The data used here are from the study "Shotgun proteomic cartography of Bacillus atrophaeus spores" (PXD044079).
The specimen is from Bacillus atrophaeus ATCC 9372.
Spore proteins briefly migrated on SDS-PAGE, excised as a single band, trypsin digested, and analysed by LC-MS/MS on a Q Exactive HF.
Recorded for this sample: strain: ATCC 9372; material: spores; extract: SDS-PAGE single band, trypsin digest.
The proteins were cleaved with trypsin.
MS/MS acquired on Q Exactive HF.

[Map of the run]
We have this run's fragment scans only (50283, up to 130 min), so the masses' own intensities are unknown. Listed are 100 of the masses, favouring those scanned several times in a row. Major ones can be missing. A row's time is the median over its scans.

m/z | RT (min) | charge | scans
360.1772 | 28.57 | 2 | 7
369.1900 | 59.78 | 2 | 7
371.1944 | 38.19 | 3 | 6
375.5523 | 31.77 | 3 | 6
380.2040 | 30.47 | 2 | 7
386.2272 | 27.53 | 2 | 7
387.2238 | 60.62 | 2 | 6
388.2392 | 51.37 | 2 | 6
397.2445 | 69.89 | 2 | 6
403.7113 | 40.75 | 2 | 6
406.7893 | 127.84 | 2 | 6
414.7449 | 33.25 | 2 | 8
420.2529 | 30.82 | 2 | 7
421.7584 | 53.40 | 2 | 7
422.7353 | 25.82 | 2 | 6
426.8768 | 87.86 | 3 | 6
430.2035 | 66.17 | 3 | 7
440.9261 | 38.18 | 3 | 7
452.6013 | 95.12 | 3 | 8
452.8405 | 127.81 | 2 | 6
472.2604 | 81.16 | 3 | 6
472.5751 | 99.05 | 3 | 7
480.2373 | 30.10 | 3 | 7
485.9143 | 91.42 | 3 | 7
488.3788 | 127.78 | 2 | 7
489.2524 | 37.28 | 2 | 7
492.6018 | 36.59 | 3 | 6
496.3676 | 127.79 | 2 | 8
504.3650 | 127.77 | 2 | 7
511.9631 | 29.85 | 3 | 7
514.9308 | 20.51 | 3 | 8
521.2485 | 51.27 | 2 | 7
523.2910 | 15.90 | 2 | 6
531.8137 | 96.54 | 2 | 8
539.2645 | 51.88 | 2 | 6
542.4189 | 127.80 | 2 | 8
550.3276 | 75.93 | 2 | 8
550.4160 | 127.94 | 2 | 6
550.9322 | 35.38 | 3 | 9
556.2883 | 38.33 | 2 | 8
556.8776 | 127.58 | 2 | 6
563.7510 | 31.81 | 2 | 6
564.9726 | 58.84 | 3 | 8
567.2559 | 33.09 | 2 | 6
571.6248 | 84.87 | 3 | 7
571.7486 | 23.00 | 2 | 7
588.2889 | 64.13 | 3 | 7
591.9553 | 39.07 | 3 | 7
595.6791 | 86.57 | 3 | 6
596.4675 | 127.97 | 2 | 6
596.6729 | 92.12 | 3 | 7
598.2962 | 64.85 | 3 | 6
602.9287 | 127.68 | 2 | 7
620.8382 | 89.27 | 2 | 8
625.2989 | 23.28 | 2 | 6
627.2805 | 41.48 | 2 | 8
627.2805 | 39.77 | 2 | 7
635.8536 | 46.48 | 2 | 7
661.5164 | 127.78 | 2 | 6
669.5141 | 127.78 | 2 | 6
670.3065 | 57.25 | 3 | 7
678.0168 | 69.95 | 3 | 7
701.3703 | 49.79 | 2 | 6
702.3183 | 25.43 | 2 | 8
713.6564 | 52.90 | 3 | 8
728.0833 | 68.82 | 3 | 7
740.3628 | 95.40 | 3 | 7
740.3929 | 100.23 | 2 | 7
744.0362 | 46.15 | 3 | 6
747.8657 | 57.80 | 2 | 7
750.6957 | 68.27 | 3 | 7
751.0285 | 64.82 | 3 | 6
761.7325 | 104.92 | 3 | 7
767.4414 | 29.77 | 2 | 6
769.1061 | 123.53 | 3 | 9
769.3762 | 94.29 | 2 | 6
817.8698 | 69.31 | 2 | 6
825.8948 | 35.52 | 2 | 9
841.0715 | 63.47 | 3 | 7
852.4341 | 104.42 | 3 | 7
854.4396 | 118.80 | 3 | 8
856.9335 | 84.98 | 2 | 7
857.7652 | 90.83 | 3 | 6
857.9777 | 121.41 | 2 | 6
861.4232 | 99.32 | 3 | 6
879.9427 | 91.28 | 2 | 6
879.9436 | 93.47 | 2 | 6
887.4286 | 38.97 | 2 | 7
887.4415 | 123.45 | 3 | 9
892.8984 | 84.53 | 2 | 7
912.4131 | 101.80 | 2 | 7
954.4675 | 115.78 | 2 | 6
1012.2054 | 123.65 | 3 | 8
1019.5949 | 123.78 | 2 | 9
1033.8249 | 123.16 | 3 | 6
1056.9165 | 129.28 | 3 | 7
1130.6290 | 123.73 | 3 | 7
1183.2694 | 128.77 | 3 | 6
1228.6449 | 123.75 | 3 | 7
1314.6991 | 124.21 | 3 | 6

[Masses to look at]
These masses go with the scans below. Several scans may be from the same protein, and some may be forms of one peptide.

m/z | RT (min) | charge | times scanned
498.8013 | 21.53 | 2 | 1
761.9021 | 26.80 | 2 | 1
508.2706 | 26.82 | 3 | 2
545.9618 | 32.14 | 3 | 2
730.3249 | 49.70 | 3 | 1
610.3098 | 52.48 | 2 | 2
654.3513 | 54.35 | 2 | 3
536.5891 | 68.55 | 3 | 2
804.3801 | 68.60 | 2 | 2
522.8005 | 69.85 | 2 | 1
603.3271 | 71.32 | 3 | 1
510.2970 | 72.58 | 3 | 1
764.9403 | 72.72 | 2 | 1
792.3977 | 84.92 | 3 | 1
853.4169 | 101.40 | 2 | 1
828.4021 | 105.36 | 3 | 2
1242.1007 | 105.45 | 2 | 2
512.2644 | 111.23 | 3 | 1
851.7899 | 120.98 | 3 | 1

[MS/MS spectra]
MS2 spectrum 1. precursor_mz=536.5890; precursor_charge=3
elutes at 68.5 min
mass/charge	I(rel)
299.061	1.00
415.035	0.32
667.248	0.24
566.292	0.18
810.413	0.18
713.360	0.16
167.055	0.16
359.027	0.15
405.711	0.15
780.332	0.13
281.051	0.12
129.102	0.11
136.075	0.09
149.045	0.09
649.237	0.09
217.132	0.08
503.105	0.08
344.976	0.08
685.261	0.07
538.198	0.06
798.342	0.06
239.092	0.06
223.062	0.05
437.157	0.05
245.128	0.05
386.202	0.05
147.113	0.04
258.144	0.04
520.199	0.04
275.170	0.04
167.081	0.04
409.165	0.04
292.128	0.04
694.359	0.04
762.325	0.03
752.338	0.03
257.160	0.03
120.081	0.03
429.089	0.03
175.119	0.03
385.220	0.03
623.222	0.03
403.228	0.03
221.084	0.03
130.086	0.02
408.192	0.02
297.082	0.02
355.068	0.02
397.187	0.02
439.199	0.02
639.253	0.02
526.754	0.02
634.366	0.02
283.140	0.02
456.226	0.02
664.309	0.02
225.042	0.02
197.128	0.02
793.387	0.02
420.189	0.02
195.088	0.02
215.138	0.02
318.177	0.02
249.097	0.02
Possible sequences:
* EMGHTELPFYQQK | 99%
Explained peaks:
immonium F	120.081
y1-H2O	129.102
y1-NH3	130.086
immonium Y	136.075
y1	147.113
y2-H2O	257.160
y2-NH3	258.144
y2	275.170
y3-H2O	385.220
y3-NH3	386.202
y3	403.228
y6++	405.711
PFY internal	408.192
YQQ internal	420.189
b4-H2O	437.157
b8-H2O++	439.199
y4	566.292
PFYQQ internal	664.309
b6-H2O	667.248
b6	685.261
y5	713.360
b7-H2O	780.332
y6-NH3	793.387
b7	798.342
y6	810.413

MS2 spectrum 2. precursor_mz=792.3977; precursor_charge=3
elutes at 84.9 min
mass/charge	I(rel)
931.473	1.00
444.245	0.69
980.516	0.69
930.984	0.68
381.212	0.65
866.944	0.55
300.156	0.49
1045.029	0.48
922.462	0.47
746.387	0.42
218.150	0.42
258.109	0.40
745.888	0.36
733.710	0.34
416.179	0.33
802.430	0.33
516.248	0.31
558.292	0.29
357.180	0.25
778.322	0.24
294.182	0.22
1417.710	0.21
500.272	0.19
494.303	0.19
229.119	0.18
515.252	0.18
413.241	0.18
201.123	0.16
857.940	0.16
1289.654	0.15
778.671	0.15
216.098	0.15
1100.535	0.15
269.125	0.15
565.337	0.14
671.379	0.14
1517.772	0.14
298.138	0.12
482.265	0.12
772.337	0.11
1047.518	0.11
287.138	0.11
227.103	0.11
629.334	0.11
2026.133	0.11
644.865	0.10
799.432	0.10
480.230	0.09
Possible sequences:
* ASQEVQEISDRYGLQINPEAK | 99%
Explained peaks:
y2-NH3	201.123
SQ internal	216.098
y2	218.150
PE internal	227.103
EV internal	229.119
QE internal	258.109
b3-H2O	269.125
b3	287.138
QEV internal	357.180
b4	416.179
y4	444.245
b5	515.252
y5	558.292
y11++	644.865
y6	671.379
y13++	745.888
y13++ isotope	746.387
b7	772.337
y7	799.432
y14++	802.430
y15-H2O++	857.940
y15++	866.944
y16-NH3++	922.462
y16++	930.984
y17++	980.516
y18++	1045.029
y19-NH3++	1100.535

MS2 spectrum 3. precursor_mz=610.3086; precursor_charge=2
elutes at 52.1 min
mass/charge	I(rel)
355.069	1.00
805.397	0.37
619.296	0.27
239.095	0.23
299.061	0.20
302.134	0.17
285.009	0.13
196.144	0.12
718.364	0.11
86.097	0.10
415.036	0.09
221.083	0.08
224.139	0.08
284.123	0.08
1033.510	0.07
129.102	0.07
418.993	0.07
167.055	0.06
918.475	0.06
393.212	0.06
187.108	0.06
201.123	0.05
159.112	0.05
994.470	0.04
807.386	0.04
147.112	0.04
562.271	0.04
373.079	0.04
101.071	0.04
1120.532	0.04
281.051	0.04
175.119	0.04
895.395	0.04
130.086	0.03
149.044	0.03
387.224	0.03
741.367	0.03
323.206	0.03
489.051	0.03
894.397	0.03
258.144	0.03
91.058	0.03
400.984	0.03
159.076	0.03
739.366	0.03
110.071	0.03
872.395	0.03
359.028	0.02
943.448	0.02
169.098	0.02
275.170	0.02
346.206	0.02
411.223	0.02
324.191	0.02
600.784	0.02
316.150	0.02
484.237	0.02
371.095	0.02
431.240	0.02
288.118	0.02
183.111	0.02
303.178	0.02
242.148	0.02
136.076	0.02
Possible sequences:
* VSDISVGMQQR | 99%
Explained peaks:
immonium L/I	86.097
immonium Q	101.071
a2	159.112
b2-H2O	169.098
y1	175.119
b2	187.108
b3-H2O	284.123
b3	302.134
y2	303.178
SDI internal	316.150
y3	431.240
b5-H2O	484.237
y4	562.271
y5	619.296
y6	718.364
y7	805.397
y8	918.475
y9	1033.510
y10	1120.532

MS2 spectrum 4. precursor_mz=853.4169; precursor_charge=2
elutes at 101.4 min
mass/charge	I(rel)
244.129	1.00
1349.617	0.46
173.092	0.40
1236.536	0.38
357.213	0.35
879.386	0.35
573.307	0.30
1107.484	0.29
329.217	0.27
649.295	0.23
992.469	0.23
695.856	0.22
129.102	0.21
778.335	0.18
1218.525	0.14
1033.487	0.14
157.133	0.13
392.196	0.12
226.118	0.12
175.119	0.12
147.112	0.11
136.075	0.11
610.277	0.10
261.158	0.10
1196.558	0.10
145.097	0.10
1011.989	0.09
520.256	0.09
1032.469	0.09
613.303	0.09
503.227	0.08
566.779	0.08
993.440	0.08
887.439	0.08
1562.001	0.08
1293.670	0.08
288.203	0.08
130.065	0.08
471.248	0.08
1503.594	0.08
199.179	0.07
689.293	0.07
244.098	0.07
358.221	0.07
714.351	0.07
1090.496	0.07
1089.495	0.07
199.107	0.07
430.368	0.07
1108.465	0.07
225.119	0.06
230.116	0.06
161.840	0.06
Possible sequences:
* TAAILEDLTEEQMNK | 99%
Explained peaks:
y1-H2O	129.102
a2	145.097
y1	147.112
b2	173.092
b3-H2O	226.118
b3	244.129
y2	261.158
a4	329.217
b4	357.213
y3	392.196
y4-NH3	503.227
y4	520.256
y5	649.295
y6	778.335
y7	879.386
y8	992.469
y9-H2O	1089.495
y9-H2O isotope	1090.496
y9	1107.484
y10-H2O	1218.525
y10	1236.536
y11	1349.617

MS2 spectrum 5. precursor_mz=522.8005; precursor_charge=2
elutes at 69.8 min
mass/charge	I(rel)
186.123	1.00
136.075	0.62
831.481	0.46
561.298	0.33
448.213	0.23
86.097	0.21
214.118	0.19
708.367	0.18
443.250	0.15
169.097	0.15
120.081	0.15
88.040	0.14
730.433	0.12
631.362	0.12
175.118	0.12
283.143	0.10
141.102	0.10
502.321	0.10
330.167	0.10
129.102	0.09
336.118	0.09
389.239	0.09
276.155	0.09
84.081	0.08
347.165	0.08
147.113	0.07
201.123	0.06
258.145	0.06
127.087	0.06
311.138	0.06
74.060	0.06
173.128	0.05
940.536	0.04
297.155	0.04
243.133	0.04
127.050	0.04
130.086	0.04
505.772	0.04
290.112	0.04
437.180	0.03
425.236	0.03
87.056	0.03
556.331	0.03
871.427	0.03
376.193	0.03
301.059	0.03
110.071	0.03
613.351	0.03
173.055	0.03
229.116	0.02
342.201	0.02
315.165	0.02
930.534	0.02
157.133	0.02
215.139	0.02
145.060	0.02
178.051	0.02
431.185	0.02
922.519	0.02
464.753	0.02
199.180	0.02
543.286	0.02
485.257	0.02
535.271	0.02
Possible sequences:
* NVTVELIEK | 99%
Explained peaks:
immonium T	74.060
immonium K-NH3	84.081
immonium L/I	86.097
a1	87.056
y1-H2O	129.102
y1-NH3	130.086
y1	147.113
VT-CO internal	173.128
a2	186.123
VT internal	201.123
b2	214.118
EL-CO internal	215.139
VE internal	229.116
EL internal	243.133
y2-H2O	258.145
y2	276.155
b3-H2O	297.155
b3	315.165
TVE internal	330.167
VEL internal	342.201
y3	389.239
TVEL internal	443.250
ELIE internal	485.257
y4	502.321
y5-H2O	613.351
y5	631.362
y6	730.433
y7	831.481
Likely also present: GDYFLTGDR, charge 2, m/z 522.24; its peaks: b2 173.055, y1 175.118, b3 336.118, y3 347.165, y4 448.213, y5 561.298, y6 708.367, y7 871.427

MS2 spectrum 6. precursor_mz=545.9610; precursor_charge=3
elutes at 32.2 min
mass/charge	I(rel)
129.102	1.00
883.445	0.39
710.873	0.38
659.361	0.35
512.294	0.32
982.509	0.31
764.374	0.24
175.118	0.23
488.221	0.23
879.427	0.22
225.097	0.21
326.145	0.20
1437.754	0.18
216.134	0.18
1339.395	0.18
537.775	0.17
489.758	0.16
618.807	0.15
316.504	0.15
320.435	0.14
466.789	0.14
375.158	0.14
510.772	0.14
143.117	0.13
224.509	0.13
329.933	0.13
Possible sequences:
* SKTSHIVSHFLSHR | 90%
Explained peaks:
y1	175.118
b2	216.134
TSH internal	326.145
y4	512.294
y5	659.361
y12++	710.873
y7	883.445
y8	982.509

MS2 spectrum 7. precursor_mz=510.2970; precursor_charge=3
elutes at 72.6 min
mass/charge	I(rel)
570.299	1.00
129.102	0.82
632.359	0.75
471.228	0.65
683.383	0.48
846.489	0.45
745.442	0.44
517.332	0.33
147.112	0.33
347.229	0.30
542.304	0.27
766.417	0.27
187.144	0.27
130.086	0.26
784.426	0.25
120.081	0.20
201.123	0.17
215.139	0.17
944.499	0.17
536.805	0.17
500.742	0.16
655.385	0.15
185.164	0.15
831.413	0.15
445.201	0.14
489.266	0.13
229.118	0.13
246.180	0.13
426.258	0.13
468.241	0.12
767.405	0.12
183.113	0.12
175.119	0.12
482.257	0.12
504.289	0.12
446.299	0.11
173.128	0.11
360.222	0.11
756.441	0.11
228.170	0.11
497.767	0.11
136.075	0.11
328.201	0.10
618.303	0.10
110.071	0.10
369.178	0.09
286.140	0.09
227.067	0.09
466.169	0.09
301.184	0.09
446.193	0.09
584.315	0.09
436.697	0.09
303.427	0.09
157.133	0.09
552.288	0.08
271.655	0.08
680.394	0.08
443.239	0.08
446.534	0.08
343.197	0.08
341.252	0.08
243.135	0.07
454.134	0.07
Possible sequences:
* QRGEVLTLDAVTVK | 99%
Explained peaks:
y1-H2O	129.102
y1-NH3	130.086
y1	147.112
VT-CO internal	173.128
VT-H2O internal	183.113
VT internal	201.123
y4-NH3++	215.139
y2-H2O	228.170
EV internal	229.118
y2	246.180
GEV internal	286.140
y3	347.229
y4	446.299
b4	471.228
b9-H2O++	497.767
prec-H2O+++	504.289
y5	517.332
a5	542.304
b5-H2O	552.288
b5	570.299
y6	632.359
a6	655.385
b6	683.383
y7	745.442
b7-H2O	766.417
b7-NH3	767.405
b7	784.426
y8	846.489

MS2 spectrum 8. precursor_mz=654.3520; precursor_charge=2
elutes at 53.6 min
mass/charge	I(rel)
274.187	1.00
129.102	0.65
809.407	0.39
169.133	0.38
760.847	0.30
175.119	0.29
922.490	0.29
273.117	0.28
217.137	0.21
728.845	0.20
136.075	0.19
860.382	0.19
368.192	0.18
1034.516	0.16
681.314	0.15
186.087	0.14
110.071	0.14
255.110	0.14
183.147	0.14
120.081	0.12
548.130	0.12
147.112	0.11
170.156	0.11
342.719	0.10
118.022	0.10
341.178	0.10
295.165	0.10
Possible sequences:
* ANSLIKEYDVR | 99%
Explained peaks:
immonium Y	136.075
y1	175.119
b2	186.087
b3-H2O	255.110
b3	273.117
y2	274.187
b4-H2O	368.192
y5	681.314
y6	809.407
y7	922.490
b9	1034.516

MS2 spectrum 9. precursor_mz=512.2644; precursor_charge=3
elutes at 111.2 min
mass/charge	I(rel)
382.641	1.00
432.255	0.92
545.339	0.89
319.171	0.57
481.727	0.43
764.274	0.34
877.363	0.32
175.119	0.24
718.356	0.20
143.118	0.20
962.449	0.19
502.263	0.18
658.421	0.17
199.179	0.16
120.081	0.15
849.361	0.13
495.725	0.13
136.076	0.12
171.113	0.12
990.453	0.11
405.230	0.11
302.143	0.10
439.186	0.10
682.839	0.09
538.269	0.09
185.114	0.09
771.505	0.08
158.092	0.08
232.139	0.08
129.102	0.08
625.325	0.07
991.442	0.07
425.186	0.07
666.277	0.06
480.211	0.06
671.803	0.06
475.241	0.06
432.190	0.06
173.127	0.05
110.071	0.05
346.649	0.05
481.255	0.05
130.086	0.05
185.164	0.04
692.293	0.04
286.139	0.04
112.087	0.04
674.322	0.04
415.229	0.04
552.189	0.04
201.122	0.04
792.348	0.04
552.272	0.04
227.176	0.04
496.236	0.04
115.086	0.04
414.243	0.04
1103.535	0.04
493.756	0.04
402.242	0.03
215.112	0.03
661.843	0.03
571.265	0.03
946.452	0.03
Possible sequences: unidentified

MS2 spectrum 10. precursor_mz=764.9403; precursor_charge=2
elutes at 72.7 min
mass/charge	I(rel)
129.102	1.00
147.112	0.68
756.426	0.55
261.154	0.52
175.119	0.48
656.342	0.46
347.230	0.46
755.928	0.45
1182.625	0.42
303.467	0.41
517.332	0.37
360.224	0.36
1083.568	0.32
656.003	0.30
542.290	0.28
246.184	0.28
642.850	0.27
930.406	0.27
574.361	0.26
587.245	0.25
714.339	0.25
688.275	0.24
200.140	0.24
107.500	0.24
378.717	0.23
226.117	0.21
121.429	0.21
The same neutral mass as scan 7, in a different charge state and at about the same time. The peaks in common include that scan's y1, y2, y3 and y5.
Possible sequences:
* QRGEVLTLDAVTVK | 90%
Explained peaks:
y1-H2O	129.102
y1	147.112
y2	246.184
y3	347.230
y5	517.332
b10++	542.290
prec-H2O++	755.928
prec-NH3++	756.426
b10	1083.568
b11	1182.625

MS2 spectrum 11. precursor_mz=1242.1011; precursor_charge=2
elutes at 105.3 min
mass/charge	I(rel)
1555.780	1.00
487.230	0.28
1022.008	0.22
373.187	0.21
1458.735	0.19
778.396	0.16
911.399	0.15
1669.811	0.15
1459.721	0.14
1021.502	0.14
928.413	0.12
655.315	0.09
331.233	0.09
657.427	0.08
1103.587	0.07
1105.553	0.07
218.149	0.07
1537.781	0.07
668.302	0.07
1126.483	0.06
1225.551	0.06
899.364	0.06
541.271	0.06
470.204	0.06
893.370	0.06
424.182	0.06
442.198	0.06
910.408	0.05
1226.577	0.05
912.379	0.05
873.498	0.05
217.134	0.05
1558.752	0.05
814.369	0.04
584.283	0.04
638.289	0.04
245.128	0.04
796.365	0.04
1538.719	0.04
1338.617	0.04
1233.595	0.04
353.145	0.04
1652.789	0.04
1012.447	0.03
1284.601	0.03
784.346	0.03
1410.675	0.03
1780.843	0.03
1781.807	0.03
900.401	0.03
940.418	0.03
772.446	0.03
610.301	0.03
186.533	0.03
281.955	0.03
Possible sequences:
* EGSPAPFQNPPEETETDLNVLAK | 99%
Explained peaks:
PF-CO internal	217.134
y2	218.149
PF internal	245.128
y3	331.233
b4-H2O	353.145
PFQ internal	373.187
b5-H2O	424.182
b5	442.198
PFQN internal	487.230
PAPFQ internal	541.271
PFQNP internal	584.283
PAPFQN internal	655.315
y6	657.427
b7-H2O	668.302
y7	772.446
y14++	778.396
b8-H2O	796.365
b8	814.369
y8	873.498
b9-H2O	910.408
b9-NH3	911.399
b9	928.413
y18++	1021.502
y18++ isotope	1022.008
y10	1103.587
y20++	1105.553
prec-NH3++	1233.595
y13	1458.735
y14-H2O	1537.781
y14	1555.780
y15-NH3	1652.789
y15	1669.811
y16-NH3	1780.843

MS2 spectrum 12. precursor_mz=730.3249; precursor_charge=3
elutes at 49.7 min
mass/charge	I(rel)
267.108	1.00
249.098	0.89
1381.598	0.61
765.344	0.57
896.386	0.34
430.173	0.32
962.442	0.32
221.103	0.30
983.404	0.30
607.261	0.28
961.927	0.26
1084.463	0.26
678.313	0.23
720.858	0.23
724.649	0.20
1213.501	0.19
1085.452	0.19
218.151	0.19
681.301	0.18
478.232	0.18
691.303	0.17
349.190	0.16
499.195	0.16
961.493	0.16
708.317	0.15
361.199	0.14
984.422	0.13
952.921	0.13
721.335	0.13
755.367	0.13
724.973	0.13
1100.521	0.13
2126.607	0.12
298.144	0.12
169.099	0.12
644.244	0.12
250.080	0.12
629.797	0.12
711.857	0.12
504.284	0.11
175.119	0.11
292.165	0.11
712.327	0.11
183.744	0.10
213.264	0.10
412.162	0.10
Possible sequences:
* EHYSYKPAETSMSAEEMAK | 99%
Explained peaks:
PA internal	169.099
y2	218.151
b2-H2O	249.098
b2	267.108
YK internal	292.165
y3	349.190
b3-H2O	412.162
b3	430.173
y4	478.232
b4-H2O	499.195
y11++	607.261
y6	678.313
y13++	691.303
prec-NH3+++	724.649
y7	765.344
y8	896.386
y17-H2O++	952.921
y17++	961.927
y10	1084.463
y11	1213.501
y13	1381.598

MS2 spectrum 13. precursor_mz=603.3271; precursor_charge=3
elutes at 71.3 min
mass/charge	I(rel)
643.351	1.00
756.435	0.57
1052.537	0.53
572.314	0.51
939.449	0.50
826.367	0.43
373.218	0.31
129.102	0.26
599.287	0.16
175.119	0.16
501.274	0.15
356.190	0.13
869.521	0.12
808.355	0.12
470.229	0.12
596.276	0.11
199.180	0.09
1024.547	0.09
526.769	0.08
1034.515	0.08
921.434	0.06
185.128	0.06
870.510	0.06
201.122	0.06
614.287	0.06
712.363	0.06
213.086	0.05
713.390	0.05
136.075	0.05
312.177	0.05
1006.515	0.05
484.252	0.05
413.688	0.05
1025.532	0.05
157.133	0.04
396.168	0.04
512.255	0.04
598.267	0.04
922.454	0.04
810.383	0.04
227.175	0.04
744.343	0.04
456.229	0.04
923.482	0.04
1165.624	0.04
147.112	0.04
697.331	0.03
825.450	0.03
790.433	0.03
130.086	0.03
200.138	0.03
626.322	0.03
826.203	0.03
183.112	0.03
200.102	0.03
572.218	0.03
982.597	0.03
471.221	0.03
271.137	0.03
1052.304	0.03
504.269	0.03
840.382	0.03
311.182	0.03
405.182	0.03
Possible sequences:
* EVDRNPDLLIAAQPTR | 99%
Explained peaks:
IA-CO internal	157.133
y1	175.119
IA internal	185.128
LL-CO internal	199.180
AQ internal	200.102
a2	201.122
PD internal	213.086
LL internal	227.175
y3-NH3	356.190
y3	373.218
b7++	413.688
b8++	470.229
y4-NH3	484.252
y4	501.274
b9++	526.769
y5	572.314
b5-H2O	596.276
b5	614.287
y6-NH3	626.322
y6	643.351
y7	756.435
y14++	790.433
b7-H2O	808.355
b7	826.367
y8	869.521
b8-H2O	921.434
b8	939.449
y9	982.597
b9-H2O	1034.515
b9	1052.537
b10	1165.624

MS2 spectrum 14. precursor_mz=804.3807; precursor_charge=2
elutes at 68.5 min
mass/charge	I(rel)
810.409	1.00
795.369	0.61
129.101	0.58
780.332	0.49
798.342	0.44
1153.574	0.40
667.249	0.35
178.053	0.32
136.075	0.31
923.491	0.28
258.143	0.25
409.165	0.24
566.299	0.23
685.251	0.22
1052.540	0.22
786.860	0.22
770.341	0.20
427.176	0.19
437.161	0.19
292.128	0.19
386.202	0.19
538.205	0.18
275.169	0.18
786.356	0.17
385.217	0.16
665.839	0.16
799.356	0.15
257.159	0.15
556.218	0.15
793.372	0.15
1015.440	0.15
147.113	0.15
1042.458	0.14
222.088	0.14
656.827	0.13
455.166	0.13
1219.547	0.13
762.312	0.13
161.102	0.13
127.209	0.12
Same neutral mass as scan 1, in a different charge state and at about the same time. Recurring here: that scan's b6, b7, y1, y2, y4 and y6.
Possible sequences:
* EMGHTELPFYQQK | 99%
Explained peaks:
y1-H2O	129.101
immonium Y	136.075
y1	147.113
y2-H2O	257.159
y2-NH3	258.143
y2	275.169
YQ internal	292.128
y3-H2O	385.217
y3-NH3	386.202
a4	427.176
b4-H2O	437.161
b4	455.166
b5-H2O	538.205
b5	556.218
y4	566.299
b6-H2O	667.249
b6	685.251
a7	770.341
b7-H2O	780.332
y6-NH3	793.372
prec-H2O++	795.369
b7	798.342
y6	810.409
y7	923.491
b9	1042.458
y8	1052.540
y9	1153.574

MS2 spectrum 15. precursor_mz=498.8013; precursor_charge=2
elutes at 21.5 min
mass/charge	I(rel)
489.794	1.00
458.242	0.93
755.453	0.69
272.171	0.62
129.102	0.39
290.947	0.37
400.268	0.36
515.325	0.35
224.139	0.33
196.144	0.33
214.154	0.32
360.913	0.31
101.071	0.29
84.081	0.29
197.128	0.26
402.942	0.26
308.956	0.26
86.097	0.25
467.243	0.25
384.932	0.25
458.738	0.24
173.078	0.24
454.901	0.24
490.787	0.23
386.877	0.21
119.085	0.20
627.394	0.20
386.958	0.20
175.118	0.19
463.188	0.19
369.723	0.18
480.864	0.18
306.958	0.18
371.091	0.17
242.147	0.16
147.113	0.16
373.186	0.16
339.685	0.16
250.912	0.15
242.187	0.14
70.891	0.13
Possible sequences:
* QIQNLKPR | 99%
Explained peaks:
immonium K-NH3	84.081
immonium L/I	86.097
a1	101.071
y1	175.118
a2	214.154
b2-H2O	224.139
b2	242.147
y2	272.171
y3	400.268
prec-H2O++	489.794
y5	627.394
y6	755.453

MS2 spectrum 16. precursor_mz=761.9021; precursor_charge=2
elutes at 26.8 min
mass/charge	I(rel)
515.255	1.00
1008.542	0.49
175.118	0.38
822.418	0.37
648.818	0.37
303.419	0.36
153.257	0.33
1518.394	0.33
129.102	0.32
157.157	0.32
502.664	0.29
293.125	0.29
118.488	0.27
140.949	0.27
Possible sequences:
* KVTESGVGHIPQDR | 60%
* something else | 40%
Explained peaks:
y1	175.118
y4	515.255
y7	822.418
b10	1008.542

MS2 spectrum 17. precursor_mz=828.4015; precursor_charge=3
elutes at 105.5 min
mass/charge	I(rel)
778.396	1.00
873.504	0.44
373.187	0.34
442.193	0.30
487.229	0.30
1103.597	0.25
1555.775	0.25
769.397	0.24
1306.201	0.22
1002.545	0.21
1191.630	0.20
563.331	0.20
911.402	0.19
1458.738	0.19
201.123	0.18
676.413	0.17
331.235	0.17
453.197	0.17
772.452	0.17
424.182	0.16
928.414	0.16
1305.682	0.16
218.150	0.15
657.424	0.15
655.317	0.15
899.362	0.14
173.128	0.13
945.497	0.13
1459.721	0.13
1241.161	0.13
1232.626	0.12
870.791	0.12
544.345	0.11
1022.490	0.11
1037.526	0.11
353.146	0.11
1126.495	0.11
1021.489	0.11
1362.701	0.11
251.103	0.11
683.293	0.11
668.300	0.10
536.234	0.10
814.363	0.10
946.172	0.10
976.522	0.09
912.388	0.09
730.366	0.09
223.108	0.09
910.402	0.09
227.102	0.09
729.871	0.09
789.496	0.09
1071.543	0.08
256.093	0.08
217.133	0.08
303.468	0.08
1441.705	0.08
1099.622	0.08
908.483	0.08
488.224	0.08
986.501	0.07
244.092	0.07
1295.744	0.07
The same neutral mass as scan 11, in a different charge state and at about the same time. Recurring here: scan 11's y6, y7, y8, y10, y13, y14, y14++ and y18++.
Possible sequences:
* EGSPAPFQNPPEETETDLNVLAK | 99%
Explained peaks:
y2-NH3	201.123
y2	218.150
PE internal	227.102
b3-H2O	256.093
y3	331.235
b4-H2O	353.146
PFQ internal	373.187
b5-H2O	424.182
b5	442.193
PPEE internal	453.197
PFQN internal	487.229
y5	544.345
PAPFQN internal	655.317
y6	657.424
b7-H2O	668.300
y13++	729.871
y14-H2O++	769.397
y7	772.452
y14++	778.396
b8	814.363
y8	873.504
b9-H2O	910.402
b9-NH3	911.402
b9	928.414
y9	1002.545
y18++	1021.489
y10	1103.597
y11	1232.626
y13-NH3	1441.705
y13	1458.738
y14	1555.775

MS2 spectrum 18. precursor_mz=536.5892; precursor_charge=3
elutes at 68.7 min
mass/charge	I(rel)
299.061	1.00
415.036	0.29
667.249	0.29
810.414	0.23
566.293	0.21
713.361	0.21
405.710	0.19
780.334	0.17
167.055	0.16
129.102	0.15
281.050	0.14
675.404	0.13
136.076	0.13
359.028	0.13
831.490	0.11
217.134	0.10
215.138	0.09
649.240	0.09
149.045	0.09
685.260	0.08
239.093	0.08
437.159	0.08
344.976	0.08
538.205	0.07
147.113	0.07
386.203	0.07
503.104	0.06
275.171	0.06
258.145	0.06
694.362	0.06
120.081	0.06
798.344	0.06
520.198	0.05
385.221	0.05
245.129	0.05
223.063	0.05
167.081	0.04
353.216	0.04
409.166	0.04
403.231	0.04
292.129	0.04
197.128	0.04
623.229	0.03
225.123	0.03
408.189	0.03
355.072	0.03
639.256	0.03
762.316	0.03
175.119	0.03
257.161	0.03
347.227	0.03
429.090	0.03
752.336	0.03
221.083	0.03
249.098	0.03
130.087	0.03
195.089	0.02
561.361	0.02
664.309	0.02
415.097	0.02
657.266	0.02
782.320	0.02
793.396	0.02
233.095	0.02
The same precursor as scan 1 and at about the same time. The peaks in common include that scan's b7, y1, y2, y3, y4, y5, y6 and y6++.
Possible sequences:
* EMGHTELPFYQQK | 99%
Explained peaks:
immonium F	120.081
y1-H2O	129.102
y1-NH3	130.087
immonium Y	136.076
y1	147.113
a2	233.095
y2-H2O	257.161
y2-NH3	258.145
y2	275.171
y3-H2O	385.221
y3-NH3	386.203
y3	403.231
y6++	405.710
PFY internal	408.189
b4-H2O	437.159
b5-H2O	538.205
y4	566.293
a6	657.266
PFYQQ internal	664.309
b6-H2O	667.249
b6	685.260
y5	713.361
b7-H2O	780.334
b7	798.344
y6	810.414

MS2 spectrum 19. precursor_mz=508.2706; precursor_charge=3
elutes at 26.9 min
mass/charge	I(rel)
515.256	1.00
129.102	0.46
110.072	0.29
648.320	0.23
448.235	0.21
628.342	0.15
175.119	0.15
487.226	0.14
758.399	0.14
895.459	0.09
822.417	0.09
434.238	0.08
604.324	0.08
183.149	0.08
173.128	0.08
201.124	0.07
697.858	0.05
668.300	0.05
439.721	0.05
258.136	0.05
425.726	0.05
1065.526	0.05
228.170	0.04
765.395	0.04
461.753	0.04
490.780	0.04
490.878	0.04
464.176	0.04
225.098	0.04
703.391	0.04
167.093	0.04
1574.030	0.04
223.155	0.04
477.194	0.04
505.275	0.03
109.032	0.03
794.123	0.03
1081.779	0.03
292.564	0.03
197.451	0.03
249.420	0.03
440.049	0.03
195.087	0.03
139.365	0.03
Possible sequences:
* KVTESGVGHIPQDR | 99%
Explained peaks:
immonium H	110.072
GH-CO internal	167.093
VT-CO internal	173.128
y1	175.119
GH internal	195.087
VT internal	201.124
b2	228.170
y4++	258.136
b9-NH3++	439.721
b9++	448.235
y4	515.256
y5	628.342
y12++	648.320
y13++	697.858
b8	758.399
y6	765.395
y7	822.417
b9	895.459
y10	1065.526

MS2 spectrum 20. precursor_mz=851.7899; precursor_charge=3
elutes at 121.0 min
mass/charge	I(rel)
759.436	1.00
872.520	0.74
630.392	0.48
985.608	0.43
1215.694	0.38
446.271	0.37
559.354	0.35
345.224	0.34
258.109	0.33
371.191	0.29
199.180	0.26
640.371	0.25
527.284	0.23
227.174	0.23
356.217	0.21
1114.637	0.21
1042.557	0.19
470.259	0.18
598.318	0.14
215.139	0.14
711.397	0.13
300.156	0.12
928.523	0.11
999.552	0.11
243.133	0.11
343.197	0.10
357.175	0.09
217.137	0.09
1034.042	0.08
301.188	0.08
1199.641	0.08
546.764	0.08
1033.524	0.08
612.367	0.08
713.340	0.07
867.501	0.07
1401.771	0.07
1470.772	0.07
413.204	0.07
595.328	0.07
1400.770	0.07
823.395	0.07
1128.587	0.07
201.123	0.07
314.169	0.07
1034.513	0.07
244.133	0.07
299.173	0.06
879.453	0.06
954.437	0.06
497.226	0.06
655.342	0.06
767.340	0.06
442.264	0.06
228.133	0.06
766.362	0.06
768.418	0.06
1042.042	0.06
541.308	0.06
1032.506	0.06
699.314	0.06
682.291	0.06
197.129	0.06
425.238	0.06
Possible sequences:
* AGEIVGIAGVDGNGQTELIEAITGLR | 99%
Explained peaks:
IT-H2O internal	197.129
LI-CO internal	199.180
IT internal	215.139
LI internal	227.174
AGV internal	228.133
EI internal	243.133
b3	258.109
GIAG internal	299.173
GEI internal	300.156
IEA internal	314.169
a4	343.197
y3	345.224
ELI internal	356.217
b4	371.191
a5	442.264
y4	446.271
b5	470.259
b6	527.284
y5	559.354
a7	612.367
y6	630.392
b7	640.371
b8	711.397
y7	759.436
b9	768.418
b10	867.501
y8	872.520
y9	985.608
y21-NH3++	1034.042
y21++	1042.557
y10	1114.637
y11	1215.694
y13	1400.770
y13 isotope	1401.771

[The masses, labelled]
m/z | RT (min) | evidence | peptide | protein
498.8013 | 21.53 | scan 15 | QIQNLKPR | Carbohydrate ABC transporter (ATP-binding protein) (A0ABN3ZH58)
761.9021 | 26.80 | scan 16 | KVTESGVGHIPQDR (uncertain) | Carbohydrate ABC transporter (ATP-binding protein) (A0ABN3ZH58), if the peptide is right
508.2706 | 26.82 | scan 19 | KVTESGVGHIPQDR | Carbohydrate ABC transporter (ATP-binding protein) (A0ABN3ZH58)
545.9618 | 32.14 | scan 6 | SKTSHIVSHFLSHR | DinB family protein (A0ABN3Z924)
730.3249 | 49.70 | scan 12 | EHYSYKPAETSMSAEEMAK | DinB family protein (A0ABN3Z924)
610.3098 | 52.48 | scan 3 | VSDISVGMQQR | Carbohydrate ABC transporter (ATP-binding protein) (A0ABN3ZH58)
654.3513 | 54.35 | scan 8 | ANSLIKEYDVR | Carbohydrate ABC transporter (ATP-binding protein) (A0ABN3ZH58)
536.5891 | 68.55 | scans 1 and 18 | EMGHTELPFYQQK | DinB family protein (A0ABN3Z924)
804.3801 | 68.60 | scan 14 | EMGHTELPFYQQK | DinB family protein (A0ABN3Z924)
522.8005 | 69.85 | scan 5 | NVTVELIEK | DinB family protein (A0ABN3Z924)
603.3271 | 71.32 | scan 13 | EVDRNPDLLIAAQPTR | Carbohydrate ABC transporter (ATP-binding protein) (A0ABN3ZH58)
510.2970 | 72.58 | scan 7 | QRGEVLTLDAVTVK | Carbohydrate ABC transporter (ATP-binding protein) (A0ABN3ZH58)
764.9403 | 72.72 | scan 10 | QRGEVLTLDAVTVK | Carbohydrate ABC transporter (ATP-binding protein) (A0ABN3ZH58)
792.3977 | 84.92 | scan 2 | ASQEVQEISDRYGLQINPEAK | Carbohydrate ABC transporter (ATP-binding protein) (A0ABN3ZH58)
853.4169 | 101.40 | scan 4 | TAAILEDLTEEQMNK | DinB family protein (A0ABN3Z924)
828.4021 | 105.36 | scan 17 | EGSPAPFQNPPEETETDLNVLAK | DinB family protein (A0ABN3Z924)
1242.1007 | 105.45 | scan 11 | EGSPAPFQNPPEETETDLNVLAK | DinB family protein (A0ABN3Z924)
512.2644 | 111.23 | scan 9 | unlabelled | -
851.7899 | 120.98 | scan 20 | AGEIVGIAGVDGNGQTELIEAITGLR | Carbohydrate ABC transporter (ATP-binding protein) (A0ABN3ZH58)

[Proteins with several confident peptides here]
- Scans 1, 4, 5, 6, 11, 12, 14, 17 and 18: 6 peptides of DinB family protein (BATR1942_03850, A0ABN3Z924). These scans cover residues 2-24, 28-46, 61-83, 89-103 and 141-153 of its 153 residues.
- Scans 2, 3, 7, 8, 10, 13, 15, 19 and 20: 8 peptides of Carbohydrate ABC transporter (ATP-binding protein) (BATR1942_13625, A0ABN3ZH58). These scans cover residues 117-148, 252-265, 282-307, 320-341, 381-391 and 415-430 of its 510 residues. Scan 16 may belong here too.